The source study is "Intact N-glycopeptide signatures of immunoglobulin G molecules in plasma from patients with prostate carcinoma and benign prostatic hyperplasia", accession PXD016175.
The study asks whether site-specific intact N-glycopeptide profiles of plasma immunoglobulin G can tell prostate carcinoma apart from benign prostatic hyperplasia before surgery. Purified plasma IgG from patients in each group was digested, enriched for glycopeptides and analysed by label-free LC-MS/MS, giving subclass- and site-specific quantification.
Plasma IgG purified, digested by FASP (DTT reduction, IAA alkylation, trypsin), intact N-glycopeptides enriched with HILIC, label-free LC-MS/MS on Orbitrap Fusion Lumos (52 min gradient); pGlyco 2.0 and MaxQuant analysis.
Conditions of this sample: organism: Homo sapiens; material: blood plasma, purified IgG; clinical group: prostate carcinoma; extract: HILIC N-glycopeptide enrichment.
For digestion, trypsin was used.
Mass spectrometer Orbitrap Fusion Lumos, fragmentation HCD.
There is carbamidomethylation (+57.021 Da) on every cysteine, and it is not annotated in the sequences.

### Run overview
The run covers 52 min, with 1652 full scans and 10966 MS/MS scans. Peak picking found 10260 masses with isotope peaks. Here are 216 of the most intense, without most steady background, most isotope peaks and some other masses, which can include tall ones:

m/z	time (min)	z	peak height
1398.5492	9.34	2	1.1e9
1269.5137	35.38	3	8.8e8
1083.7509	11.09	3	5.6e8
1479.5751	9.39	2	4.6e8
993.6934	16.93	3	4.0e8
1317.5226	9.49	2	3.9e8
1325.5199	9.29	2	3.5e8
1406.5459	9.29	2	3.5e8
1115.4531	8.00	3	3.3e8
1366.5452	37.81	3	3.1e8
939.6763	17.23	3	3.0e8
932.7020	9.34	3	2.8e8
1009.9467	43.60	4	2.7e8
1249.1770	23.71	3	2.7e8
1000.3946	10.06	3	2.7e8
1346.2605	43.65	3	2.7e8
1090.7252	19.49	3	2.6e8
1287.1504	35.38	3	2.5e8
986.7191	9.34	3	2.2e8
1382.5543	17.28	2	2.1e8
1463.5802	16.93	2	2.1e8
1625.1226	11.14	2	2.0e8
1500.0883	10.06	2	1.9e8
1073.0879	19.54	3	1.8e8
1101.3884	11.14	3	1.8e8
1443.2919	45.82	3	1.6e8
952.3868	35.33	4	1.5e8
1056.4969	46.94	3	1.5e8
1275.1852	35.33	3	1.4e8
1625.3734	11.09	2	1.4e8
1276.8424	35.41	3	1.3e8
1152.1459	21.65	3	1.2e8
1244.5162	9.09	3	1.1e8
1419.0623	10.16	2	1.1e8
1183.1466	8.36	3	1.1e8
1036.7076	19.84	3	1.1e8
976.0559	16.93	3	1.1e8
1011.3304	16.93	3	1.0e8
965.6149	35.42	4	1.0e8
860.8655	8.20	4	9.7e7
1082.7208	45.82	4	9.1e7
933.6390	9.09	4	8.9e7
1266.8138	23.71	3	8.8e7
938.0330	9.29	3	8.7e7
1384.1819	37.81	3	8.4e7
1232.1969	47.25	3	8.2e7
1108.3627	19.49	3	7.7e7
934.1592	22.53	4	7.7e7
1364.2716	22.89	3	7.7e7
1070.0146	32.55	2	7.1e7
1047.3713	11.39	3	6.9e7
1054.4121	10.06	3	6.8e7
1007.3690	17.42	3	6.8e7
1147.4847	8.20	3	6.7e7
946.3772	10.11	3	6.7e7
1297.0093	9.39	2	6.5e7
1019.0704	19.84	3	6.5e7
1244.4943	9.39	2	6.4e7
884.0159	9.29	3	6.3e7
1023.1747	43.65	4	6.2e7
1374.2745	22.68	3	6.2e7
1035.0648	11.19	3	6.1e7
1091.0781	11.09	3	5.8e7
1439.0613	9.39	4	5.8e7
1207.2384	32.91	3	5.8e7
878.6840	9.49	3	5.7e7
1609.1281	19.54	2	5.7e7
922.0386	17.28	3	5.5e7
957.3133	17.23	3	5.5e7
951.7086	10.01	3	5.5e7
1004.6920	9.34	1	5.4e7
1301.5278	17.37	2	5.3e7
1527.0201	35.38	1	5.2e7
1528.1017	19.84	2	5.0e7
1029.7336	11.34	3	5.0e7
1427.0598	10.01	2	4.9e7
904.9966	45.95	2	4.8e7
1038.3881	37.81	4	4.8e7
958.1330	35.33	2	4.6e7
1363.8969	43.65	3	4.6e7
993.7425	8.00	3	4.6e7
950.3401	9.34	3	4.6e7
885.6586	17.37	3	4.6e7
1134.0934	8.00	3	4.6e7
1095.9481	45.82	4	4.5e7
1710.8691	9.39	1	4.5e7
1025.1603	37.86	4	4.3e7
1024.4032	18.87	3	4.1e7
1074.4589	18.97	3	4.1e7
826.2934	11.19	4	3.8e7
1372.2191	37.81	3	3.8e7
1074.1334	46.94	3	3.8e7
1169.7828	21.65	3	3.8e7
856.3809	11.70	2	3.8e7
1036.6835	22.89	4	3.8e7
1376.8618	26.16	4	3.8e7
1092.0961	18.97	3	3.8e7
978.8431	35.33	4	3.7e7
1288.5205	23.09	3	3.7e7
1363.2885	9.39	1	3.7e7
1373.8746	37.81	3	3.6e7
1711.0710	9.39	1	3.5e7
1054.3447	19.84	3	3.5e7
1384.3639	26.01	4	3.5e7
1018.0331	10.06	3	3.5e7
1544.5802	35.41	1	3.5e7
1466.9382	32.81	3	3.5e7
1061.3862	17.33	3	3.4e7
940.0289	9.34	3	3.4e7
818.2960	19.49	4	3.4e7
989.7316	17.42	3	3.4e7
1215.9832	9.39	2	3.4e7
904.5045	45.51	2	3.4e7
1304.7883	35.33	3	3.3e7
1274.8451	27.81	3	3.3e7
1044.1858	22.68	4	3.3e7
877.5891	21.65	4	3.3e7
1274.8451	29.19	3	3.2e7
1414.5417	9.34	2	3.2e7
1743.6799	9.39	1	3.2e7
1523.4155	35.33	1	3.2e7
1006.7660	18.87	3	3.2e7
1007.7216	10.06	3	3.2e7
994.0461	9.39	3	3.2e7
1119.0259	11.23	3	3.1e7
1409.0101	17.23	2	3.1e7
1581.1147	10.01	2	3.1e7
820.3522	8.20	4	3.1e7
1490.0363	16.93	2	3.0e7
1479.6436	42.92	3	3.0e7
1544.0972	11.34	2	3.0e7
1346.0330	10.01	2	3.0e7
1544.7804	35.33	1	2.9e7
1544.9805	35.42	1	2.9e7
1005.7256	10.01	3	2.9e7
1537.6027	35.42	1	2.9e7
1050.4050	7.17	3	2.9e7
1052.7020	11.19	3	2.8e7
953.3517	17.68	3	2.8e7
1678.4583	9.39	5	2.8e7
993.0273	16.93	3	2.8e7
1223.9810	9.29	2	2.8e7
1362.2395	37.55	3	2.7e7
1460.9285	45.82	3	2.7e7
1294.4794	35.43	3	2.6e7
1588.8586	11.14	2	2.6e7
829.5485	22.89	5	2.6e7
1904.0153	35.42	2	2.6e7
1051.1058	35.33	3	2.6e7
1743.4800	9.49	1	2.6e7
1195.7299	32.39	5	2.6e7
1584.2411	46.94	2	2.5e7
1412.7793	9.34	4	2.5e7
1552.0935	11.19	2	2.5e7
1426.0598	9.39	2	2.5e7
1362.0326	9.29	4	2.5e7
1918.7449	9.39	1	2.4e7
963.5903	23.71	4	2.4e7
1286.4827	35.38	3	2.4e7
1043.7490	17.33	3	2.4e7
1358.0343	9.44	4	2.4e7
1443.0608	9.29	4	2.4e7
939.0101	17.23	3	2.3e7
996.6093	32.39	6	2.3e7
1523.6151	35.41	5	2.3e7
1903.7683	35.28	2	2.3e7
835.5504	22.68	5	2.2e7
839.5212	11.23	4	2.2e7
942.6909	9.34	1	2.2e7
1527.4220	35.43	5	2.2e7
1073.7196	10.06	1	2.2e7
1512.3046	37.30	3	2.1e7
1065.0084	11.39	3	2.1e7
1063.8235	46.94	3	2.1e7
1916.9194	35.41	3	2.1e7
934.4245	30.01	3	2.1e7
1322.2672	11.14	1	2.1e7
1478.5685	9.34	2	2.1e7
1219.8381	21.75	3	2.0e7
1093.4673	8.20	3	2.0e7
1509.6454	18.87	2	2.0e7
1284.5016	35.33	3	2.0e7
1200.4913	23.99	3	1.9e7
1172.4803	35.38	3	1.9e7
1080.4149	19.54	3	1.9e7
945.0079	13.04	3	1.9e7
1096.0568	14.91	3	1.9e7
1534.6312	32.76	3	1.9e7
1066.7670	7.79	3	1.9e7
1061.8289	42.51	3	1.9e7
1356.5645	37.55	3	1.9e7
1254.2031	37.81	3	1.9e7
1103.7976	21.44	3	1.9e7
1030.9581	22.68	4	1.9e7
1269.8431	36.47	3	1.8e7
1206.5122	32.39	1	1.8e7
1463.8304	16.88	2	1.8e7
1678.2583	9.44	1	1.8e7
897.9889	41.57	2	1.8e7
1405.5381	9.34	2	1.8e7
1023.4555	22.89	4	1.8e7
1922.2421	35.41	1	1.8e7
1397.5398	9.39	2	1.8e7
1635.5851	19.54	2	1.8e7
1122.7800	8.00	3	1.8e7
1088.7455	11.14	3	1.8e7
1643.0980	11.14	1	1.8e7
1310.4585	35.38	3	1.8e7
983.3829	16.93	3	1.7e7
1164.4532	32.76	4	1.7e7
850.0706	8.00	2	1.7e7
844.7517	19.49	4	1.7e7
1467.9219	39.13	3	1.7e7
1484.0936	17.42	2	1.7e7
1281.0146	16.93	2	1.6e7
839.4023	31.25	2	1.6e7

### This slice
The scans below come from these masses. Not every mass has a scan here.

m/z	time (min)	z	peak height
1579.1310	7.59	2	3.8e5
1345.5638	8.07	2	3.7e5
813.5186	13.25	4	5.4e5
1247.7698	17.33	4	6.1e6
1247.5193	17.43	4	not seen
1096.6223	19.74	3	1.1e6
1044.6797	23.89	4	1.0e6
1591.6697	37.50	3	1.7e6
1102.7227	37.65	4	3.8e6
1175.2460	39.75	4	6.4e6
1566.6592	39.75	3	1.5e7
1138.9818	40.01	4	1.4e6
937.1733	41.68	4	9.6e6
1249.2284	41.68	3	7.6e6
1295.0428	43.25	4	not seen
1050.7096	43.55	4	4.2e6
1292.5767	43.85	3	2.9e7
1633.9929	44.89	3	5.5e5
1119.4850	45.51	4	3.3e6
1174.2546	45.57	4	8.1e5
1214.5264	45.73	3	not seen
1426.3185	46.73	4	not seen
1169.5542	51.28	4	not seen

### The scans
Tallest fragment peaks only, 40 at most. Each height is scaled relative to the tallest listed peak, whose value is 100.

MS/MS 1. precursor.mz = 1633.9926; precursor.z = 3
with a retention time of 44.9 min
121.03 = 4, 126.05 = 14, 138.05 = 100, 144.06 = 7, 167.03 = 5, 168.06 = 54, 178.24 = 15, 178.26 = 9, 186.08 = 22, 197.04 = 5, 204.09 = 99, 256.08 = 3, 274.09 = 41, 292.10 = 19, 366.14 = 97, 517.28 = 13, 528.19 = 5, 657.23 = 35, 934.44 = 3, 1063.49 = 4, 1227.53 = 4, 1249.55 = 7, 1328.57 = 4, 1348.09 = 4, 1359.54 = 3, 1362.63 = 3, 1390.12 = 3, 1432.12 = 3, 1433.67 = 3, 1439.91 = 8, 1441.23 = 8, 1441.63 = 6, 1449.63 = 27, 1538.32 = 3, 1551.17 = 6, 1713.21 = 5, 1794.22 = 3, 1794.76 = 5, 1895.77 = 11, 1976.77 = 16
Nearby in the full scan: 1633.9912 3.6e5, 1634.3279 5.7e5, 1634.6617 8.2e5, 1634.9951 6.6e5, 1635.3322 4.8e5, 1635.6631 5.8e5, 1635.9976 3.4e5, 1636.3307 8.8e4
Peptide matches:
#1 ELPGVCN(HexNAc4Hex5NeuAc2)ETMMALWEECKPCLK - 90%
What each peak is: 138.05 HexNAc fragment oxonium; 144.06 HexNAc fragment oxonium; 168.06 HexNAc-2H2O oxonium; 186.08 HexNAc-H2O oxonium; 204.09 HexNAc oxonium; 274.09 NeuAc-H2O oxonium; 292.10 NeuAc oxonium; 366.14 HexHexNAc oxonium; 517.28 y4; 528.19 Hex2HexNAc oxonium; 657.23 HexHexNAcNeuAc oxonium; 934.44 y7; 1063.49 y8; 1249.55 y9; 1348.09 Y0++; 1362.63 y10; 1433.67 y11; 1449.63 Y1++; 1551.17 Y2++; 1713.21 Y4++

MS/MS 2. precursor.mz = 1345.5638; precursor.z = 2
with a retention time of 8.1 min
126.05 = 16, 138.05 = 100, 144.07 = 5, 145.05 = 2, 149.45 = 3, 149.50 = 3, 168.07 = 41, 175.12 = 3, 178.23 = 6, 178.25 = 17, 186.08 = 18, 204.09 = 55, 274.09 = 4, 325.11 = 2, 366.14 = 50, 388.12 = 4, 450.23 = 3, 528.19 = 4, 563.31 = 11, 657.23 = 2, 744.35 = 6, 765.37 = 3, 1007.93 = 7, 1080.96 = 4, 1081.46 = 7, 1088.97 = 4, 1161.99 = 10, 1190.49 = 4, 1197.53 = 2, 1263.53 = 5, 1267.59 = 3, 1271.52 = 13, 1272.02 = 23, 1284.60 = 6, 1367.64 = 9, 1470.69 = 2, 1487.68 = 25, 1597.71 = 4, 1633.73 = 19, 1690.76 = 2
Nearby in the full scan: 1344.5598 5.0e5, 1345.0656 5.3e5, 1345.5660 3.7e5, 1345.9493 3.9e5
Peptide matches:
#1 YKNNSDISSTR, glycosylated (about 1403 Da of glycan, composition uncertain), taking the precursor as the M+2 isotope peak - 90%
What each peak is: 138.05 HexNAc fragment oxonium; 144.07 HexNAc fragment oxonium; 168.07 HexNAc-2H2O oxonium; 175.12 y1; 186.08 HexNAc-H2O oxonium; 204.09 HexNAc oxonium; 366.14 HexHexNAc oxonium; 450.23 y4; 528.19 Hex2HexNAc oxonium; 563.31 y5; 744.35 Y1++; 765.37 y7; 1007.93 Y4++; 1088.97 Y5++; 1284.60 Y0; 1487.68 Y1; 1633.73 Y1+Fuc; 1690.76 Y2

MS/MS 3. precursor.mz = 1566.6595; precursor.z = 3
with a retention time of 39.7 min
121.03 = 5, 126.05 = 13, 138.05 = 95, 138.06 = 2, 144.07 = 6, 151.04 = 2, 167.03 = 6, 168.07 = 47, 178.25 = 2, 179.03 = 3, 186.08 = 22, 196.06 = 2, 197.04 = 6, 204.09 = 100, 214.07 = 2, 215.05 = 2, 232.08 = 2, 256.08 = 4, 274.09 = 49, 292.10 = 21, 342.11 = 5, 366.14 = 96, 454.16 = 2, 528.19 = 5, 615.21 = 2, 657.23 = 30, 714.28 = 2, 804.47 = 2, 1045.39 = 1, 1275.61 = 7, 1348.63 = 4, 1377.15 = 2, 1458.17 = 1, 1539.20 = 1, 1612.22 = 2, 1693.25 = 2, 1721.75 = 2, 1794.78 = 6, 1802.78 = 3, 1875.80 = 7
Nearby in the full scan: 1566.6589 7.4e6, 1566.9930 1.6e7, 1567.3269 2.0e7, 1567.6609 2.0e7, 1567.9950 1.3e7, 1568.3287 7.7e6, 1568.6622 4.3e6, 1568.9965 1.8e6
Peptide matches:
#1 LAGKPTHVN(HexNAc4Hex5Fuc1NeuAc2)VSVVMAEVDGTCY - 90%
What each peak is: 138.05 HexNAc fragment oxonium; 144.07 HexNAc fragment oxonium; 168.07 HexNAc-2H2O oxonium; 186.08 HexNAc-H2O oxonium; 204.09 HexNAc oxonium; 274.09 NeuAc-H2O oxonium; 292.10 NeuAc oxonium; 342.11 y2; 366.14 HexHexNAc oxonium; 528.19 Hex2HexNAc oxonium; 615.21 y5; 657.23 HexHexNAcNeuAc oxonium; 714.28 y6; 804.47 b8; 1045.39 y9; 1275.61 Y1++; 1348.63 Y1+Fuc++; 1377.15 Y2++; 1458.17 Y3++; 1539.20 Y4++

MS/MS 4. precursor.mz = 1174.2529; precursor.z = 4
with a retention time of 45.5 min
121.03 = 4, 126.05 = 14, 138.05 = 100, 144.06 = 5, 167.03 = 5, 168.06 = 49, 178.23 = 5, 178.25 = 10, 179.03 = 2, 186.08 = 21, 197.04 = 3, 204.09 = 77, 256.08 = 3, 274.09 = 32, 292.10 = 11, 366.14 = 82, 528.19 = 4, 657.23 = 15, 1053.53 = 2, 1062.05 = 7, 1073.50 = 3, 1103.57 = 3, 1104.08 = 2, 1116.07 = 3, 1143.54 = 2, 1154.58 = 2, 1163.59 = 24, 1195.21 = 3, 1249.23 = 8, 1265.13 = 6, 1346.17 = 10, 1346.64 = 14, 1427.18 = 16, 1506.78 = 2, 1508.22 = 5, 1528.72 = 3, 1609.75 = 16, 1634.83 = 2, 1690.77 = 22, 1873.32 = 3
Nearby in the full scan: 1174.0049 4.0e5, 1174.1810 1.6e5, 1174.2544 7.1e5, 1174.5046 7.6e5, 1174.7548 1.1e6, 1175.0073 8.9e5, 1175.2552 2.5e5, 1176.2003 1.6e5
Peptide matches: unknown

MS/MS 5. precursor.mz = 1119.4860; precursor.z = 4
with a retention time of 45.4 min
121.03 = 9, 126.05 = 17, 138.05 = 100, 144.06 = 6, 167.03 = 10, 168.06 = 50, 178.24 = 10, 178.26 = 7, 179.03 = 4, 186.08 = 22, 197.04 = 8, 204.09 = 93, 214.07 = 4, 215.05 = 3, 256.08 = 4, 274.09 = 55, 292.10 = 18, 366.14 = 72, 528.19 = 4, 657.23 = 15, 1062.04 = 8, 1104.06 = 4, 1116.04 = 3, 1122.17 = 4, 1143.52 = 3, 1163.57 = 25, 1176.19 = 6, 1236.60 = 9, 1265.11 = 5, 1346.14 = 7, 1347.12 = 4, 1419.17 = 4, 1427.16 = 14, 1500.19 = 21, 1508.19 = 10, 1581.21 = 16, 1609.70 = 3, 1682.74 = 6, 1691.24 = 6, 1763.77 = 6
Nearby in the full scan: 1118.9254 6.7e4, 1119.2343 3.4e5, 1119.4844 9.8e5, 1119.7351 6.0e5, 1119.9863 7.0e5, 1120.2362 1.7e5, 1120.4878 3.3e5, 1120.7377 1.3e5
Peptide matches: unassigned

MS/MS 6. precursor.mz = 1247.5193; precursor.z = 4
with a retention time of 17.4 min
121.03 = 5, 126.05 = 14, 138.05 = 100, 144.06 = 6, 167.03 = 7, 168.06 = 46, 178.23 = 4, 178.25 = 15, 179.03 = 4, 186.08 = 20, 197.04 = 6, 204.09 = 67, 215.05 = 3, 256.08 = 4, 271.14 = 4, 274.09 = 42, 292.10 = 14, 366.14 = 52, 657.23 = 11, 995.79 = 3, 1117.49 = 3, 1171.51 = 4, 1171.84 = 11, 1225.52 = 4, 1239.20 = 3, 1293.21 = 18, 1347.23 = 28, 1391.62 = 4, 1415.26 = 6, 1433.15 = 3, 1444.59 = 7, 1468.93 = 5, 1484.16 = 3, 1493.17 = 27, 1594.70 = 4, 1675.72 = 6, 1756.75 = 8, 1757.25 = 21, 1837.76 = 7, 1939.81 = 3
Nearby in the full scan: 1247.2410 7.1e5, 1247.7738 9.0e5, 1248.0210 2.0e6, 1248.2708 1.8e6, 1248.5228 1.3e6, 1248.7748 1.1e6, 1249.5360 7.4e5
Peptide matches: no confident match

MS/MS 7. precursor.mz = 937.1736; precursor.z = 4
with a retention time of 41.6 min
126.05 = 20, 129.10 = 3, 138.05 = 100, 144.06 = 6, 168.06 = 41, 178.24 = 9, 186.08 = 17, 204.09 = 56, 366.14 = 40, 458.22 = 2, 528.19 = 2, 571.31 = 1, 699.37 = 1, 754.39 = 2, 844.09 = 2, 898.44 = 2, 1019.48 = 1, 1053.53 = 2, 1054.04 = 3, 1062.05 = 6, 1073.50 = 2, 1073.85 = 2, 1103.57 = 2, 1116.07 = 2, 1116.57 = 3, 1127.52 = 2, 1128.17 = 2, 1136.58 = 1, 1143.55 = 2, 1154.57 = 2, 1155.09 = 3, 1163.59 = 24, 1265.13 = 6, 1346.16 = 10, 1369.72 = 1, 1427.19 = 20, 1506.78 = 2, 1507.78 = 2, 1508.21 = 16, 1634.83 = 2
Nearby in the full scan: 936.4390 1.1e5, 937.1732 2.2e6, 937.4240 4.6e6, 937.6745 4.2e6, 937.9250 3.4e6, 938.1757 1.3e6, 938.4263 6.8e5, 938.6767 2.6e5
Peptide matches:
#1 VDKDLQSLEDILHQVEN(HexNAc4Hex5)K - 90%
What each peak is: 129.10 y1-H2O; 138.05 HexNAc fragment oxonium; 144.06 HexNAc fragment oxonium; 168.06 HexNAc-2H2O oxonium; 186.08 HexNAc-H2O oxonium; 204.09 HexNAc oxonium; 366.14 HexHexNAc oxonium; 458.22 b4; 528.19 Hex2HexNAc oxonium; 571.31 b5; 699.37 b6; 754.39 y6; 1062.05 Y0++; 1143.55 b10; 1163.59 Y1++; 1265.13 Y2++; 1346.16 Y3++; 1369.72 b12; 1427.19 Y4++; 1506.78 b13; 1507.78 b13 iso1; 1508.21 Y5++; 1634.83 b14

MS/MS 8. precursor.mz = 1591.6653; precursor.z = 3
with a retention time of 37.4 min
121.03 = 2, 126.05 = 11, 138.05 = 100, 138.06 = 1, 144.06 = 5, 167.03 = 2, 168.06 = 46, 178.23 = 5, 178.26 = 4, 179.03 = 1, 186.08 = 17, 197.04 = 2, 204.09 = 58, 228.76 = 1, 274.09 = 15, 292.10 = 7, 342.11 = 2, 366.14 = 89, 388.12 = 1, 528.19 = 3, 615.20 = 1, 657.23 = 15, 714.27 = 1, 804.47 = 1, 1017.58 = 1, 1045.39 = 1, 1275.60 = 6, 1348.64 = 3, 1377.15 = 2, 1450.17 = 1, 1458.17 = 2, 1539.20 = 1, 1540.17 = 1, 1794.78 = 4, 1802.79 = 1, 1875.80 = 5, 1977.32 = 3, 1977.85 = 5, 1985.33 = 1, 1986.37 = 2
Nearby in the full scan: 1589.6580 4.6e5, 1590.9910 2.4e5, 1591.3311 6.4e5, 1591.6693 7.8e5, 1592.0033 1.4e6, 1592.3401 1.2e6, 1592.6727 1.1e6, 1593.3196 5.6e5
Peptide matches:
#1 LAGKPTHVN(HexNAc5Hex6Fuc1NeuAc1)VSVVMAEVDGTCY at M+1 - 90%
What each peak is: 138.05 HexNAc fragment oxonium; 144.06 HexNAc fragment oxonium; 168.06 HexNAc-2H2O oxonium; 186.08 HexNAc-H2O oxonium; 204.09 HexNAc oxonium; 274.09 NeuAc-H2O oxonium; 292.10 NeuAc oxonium; 342.11 y2; 366.14 HexHexNAc oxonium; 528.19 Hex2HexNAc oxonium; 615.20 y5; 657.23 HexHexNAcNeuAc oxonium; 714.27 y6; 804.47 b8; 1017.58 b10; 1045.39 y9; 1275.60 Y1++; 1348.64 Y1+Fuc++; 1377.15 Y2++; 1450.17 Y2+Fuc++; 1458.17 Y3++; 1539.20 Y4++

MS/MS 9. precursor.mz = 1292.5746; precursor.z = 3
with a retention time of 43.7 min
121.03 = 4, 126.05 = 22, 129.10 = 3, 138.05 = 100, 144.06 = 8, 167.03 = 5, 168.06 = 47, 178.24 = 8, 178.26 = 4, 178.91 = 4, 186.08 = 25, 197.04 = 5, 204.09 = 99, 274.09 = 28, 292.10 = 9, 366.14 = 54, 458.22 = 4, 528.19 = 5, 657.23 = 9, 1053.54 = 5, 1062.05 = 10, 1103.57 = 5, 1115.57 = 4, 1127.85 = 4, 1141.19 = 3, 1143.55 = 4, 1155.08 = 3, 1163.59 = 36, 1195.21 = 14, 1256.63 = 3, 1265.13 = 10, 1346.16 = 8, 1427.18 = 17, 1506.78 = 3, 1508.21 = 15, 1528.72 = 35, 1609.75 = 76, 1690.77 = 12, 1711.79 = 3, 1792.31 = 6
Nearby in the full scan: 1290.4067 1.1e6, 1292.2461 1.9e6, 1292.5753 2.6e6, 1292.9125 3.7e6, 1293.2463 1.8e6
Peptide matches:
#1 VDKDLQSLEDILHQVEN(HexNAc4Hex4NeuAc1)K at M+1 - 90%
What each peak is: 129.10 y1-H2O; 138.05 HexNAc fragment oxonium; 144.06 HexNAc fragment oxonium; 168.06 HexNAc-2H2O oxonium; 186.08 HexNAc-H2O oxonium; 204.09 HexNAc oxonium; 274.09 NeuAc-H2O oxonium; 292.10 NeuAc oxonium; 366.14 HexHexNAc oxonium; 458.22 b4; 528.19 Hex2HexNAc oxonium; 657.23 HexHexNAcNeuAc oxonium; 1062.05 Y0++; 1143.55 b10; 1163.59 Y1++; 1256.63 b11; 1265.13 Y2++; 1346.16 Y3++; 1427.18 Y4++; 1506.78 b13; 1508.21 Y5++

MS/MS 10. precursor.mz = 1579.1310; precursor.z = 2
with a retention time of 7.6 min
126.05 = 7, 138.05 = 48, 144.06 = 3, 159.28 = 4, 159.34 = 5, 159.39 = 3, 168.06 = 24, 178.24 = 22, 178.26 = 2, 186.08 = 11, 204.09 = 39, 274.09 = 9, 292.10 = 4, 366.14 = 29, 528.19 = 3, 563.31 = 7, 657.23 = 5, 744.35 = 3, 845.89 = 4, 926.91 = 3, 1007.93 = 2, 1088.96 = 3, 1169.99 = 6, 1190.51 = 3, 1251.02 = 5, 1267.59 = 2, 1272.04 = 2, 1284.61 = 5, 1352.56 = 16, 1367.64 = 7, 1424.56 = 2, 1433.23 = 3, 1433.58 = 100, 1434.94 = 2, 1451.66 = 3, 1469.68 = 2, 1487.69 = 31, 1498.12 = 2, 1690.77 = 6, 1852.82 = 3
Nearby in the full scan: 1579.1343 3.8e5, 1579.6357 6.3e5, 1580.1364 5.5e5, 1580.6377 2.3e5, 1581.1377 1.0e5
Peptide matches: none found

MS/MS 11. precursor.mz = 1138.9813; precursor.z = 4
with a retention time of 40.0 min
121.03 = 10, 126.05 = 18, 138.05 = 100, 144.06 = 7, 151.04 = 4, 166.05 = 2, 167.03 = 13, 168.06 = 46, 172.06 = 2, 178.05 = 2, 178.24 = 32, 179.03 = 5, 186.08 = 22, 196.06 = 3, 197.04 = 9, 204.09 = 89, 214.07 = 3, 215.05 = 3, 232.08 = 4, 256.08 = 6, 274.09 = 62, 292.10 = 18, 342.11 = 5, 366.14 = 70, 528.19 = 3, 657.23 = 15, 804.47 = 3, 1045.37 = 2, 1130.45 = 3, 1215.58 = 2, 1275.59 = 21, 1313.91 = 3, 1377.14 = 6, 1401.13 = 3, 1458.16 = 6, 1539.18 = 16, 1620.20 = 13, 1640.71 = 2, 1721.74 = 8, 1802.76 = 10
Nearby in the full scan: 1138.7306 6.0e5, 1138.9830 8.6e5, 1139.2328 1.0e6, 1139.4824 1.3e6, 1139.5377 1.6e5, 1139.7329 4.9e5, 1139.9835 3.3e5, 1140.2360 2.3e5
Peptide matches: no confident match

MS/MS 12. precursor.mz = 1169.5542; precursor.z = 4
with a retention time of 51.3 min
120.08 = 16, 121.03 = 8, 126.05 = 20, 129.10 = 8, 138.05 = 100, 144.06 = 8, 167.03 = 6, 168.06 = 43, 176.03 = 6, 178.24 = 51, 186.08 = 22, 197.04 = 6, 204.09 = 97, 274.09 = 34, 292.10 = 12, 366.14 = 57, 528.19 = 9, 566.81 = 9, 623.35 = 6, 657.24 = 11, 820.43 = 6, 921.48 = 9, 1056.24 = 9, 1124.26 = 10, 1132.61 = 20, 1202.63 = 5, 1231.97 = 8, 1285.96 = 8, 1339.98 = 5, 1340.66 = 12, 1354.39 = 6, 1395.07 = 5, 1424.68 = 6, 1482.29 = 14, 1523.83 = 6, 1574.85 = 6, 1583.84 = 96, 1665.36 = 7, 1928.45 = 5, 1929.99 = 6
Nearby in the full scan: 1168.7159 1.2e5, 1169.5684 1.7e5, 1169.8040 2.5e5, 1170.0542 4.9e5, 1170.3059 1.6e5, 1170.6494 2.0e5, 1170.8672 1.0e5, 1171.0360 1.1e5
Peptide matches: unassigned

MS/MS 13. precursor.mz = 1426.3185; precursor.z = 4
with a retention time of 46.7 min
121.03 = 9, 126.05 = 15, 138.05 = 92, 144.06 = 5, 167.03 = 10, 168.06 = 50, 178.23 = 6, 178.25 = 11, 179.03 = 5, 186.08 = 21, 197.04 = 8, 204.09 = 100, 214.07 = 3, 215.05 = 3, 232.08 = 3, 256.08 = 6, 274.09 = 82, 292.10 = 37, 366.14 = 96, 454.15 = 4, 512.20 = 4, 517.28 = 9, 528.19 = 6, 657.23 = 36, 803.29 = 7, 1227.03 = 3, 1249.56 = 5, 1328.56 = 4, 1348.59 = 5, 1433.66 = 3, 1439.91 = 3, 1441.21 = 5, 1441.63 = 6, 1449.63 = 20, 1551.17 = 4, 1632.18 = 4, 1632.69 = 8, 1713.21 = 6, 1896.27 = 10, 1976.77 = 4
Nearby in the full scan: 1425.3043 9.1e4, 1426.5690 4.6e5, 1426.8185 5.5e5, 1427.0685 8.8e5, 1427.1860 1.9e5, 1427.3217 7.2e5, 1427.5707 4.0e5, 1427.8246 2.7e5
Peptide matches: no peptide assigned

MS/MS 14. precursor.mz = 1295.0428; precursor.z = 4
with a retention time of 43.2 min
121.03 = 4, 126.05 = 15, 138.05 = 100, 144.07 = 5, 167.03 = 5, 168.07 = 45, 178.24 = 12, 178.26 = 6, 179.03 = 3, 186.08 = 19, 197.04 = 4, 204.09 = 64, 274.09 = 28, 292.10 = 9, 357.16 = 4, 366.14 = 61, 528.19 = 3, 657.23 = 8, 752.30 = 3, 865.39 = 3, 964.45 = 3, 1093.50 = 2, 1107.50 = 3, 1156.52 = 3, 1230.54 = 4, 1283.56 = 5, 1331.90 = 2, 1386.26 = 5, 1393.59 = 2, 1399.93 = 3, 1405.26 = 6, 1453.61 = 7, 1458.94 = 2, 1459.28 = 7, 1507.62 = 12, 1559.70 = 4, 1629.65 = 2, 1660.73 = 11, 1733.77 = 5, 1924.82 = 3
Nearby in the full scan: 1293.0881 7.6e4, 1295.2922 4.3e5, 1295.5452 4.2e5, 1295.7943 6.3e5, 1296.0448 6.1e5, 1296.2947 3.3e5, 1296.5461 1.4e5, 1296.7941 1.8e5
Peptide matches: no peptide assigned

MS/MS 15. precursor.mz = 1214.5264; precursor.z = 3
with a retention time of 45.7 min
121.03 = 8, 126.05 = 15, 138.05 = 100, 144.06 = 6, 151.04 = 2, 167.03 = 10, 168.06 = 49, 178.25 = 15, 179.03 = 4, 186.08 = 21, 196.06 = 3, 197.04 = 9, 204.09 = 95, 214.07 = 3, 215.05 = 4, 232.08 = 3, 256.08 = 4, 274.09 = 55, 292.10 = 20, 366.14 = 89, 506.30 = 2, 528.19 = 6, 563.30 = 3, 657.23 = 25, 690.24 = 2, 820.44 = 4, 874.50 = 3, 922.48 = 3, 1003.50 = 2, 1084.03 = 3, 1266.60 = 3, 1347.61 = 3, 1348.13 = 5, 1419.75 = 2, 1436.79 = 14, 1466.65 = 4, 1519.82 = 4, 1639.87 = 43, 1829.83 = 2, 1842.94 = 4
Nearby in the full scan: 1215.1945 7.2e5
Peptide matches: unassigned

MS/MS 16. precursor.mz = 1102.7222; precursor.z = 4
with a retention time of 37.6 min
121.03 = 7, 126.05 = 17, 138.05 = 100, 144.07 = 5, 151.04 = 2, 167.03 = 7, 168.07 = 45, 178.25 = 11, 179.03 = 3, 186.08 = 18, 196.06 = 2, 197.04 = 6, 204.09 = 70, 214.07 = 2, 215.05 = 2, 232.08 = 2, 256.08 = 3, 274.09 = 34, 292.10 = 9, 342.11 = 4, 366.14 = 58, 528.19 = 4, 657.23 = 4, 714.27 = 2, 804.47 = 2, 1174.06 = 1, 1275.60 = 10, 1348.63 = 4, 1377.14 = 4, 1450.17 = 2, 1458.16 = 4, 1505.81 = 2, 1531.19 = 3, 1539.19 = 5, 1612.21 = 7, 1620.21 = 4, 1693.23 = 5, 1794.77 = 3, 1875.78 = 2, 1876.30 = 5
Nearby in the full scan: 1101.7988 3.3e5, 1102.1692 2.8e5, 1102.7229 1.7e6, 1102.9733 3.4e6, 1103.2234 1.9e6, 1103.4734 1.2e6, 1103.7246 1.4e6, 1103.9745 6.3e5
Peptide matches: no peptide assigned

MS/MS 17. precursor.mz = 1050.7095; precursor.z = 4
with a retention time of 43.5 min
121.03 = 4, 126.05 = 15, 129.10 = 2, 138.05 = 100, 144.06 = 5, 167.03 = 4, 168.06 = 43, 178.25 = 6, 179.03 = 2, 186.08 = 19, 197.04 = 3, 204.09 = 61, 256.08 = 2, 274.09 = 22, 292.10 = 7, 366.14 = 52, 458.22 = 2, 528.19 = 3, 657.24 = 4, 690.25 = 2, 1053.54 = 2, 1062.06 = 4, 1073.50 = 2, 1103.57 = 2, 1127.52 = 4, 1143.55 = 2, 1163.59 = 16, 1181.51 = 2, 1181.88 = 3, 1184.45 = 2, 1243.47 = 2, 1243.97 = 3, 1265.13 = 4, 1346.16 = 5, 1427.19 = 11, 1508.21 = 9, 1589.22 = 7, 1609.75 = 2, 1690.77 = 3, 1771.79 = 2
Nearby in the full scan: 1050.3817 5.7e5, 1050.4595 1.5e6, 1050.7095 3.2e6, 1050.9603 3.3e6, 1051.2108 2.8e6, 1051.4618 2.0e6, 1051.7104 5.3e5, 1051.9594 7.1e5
Peptide matches: not identified

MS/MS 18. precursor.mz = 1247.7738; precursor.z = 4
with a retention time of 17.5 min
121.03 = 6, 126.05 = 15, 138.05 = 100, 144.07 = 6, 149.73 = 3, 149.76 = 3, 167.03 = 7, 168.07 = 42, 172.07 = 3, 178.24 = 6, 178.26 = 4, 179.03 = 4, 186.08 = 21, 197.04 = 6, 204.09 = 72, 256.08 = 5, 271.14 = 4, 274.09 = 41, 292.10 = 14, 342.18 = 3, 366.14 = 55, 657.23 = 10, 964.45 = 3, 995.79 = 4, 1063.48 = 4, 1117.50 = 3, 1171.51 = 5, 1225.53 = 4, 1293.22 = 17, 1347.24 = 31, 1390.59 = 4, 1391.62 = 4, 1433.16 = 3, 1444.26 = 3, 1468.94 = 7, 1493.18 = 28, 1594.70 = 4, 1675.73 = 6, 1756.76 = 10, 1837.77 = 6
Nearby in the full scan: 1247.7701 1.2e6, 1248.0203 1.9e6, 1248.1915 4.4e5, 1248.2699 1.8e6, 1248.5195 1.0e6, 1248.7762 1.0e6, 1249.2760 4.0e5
Peptide matches: unknown

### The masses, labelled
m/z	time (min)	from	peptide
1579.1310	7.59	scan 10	no label
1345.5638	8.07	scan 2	YKNNSDISSTR, glycosylated (about 1403 Da of glycan, composition uncertain), taking the precursor as the M+2 isotope peak
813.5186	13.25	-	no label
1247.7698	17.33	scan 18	no label
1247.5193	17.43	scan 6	no label
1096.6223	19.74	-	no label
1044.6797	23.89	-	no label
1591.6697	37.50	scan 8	LAGKPTHVN(HexNAc5Hex6Fuc1NeuAc1)VSVVMAEVDGTCY at M+1
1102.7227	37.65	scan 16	no label
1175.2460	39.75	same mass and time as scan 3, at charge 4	LAGKPTHVN(HexNAc4Hex5Fuc1NeuAc2)VSVVMAEVDGTCY
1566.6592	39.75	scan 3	LAGKPTHVN(HexNAc4Hex5Fuc1NeuAc2)VSVVMAEVDGTCY
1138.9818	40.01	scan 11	no label
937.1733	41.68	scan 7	VDKDLQSLEDILHQVEN(HexNAc4Hex5)K
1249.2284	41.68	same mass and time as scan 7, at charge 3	VDKDLQSLEDILHQVEN(HexNAc4Hex5)K
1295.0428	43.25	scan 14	no label
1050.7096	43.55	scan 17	no label
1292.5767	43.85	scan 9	VDKDLQSLEDILHQVEN(HexNAc4Hex4NeuAc1)K at M+1
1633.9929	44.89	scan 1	ELPGVCN(HexNAc4Hex5NeuAc2)ETMMALWEECKPCLK
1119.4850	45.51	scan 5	no label
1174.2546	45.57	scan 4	no label
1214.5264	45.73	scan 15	no label
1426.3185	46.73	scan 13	no label
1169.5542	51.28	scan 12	no label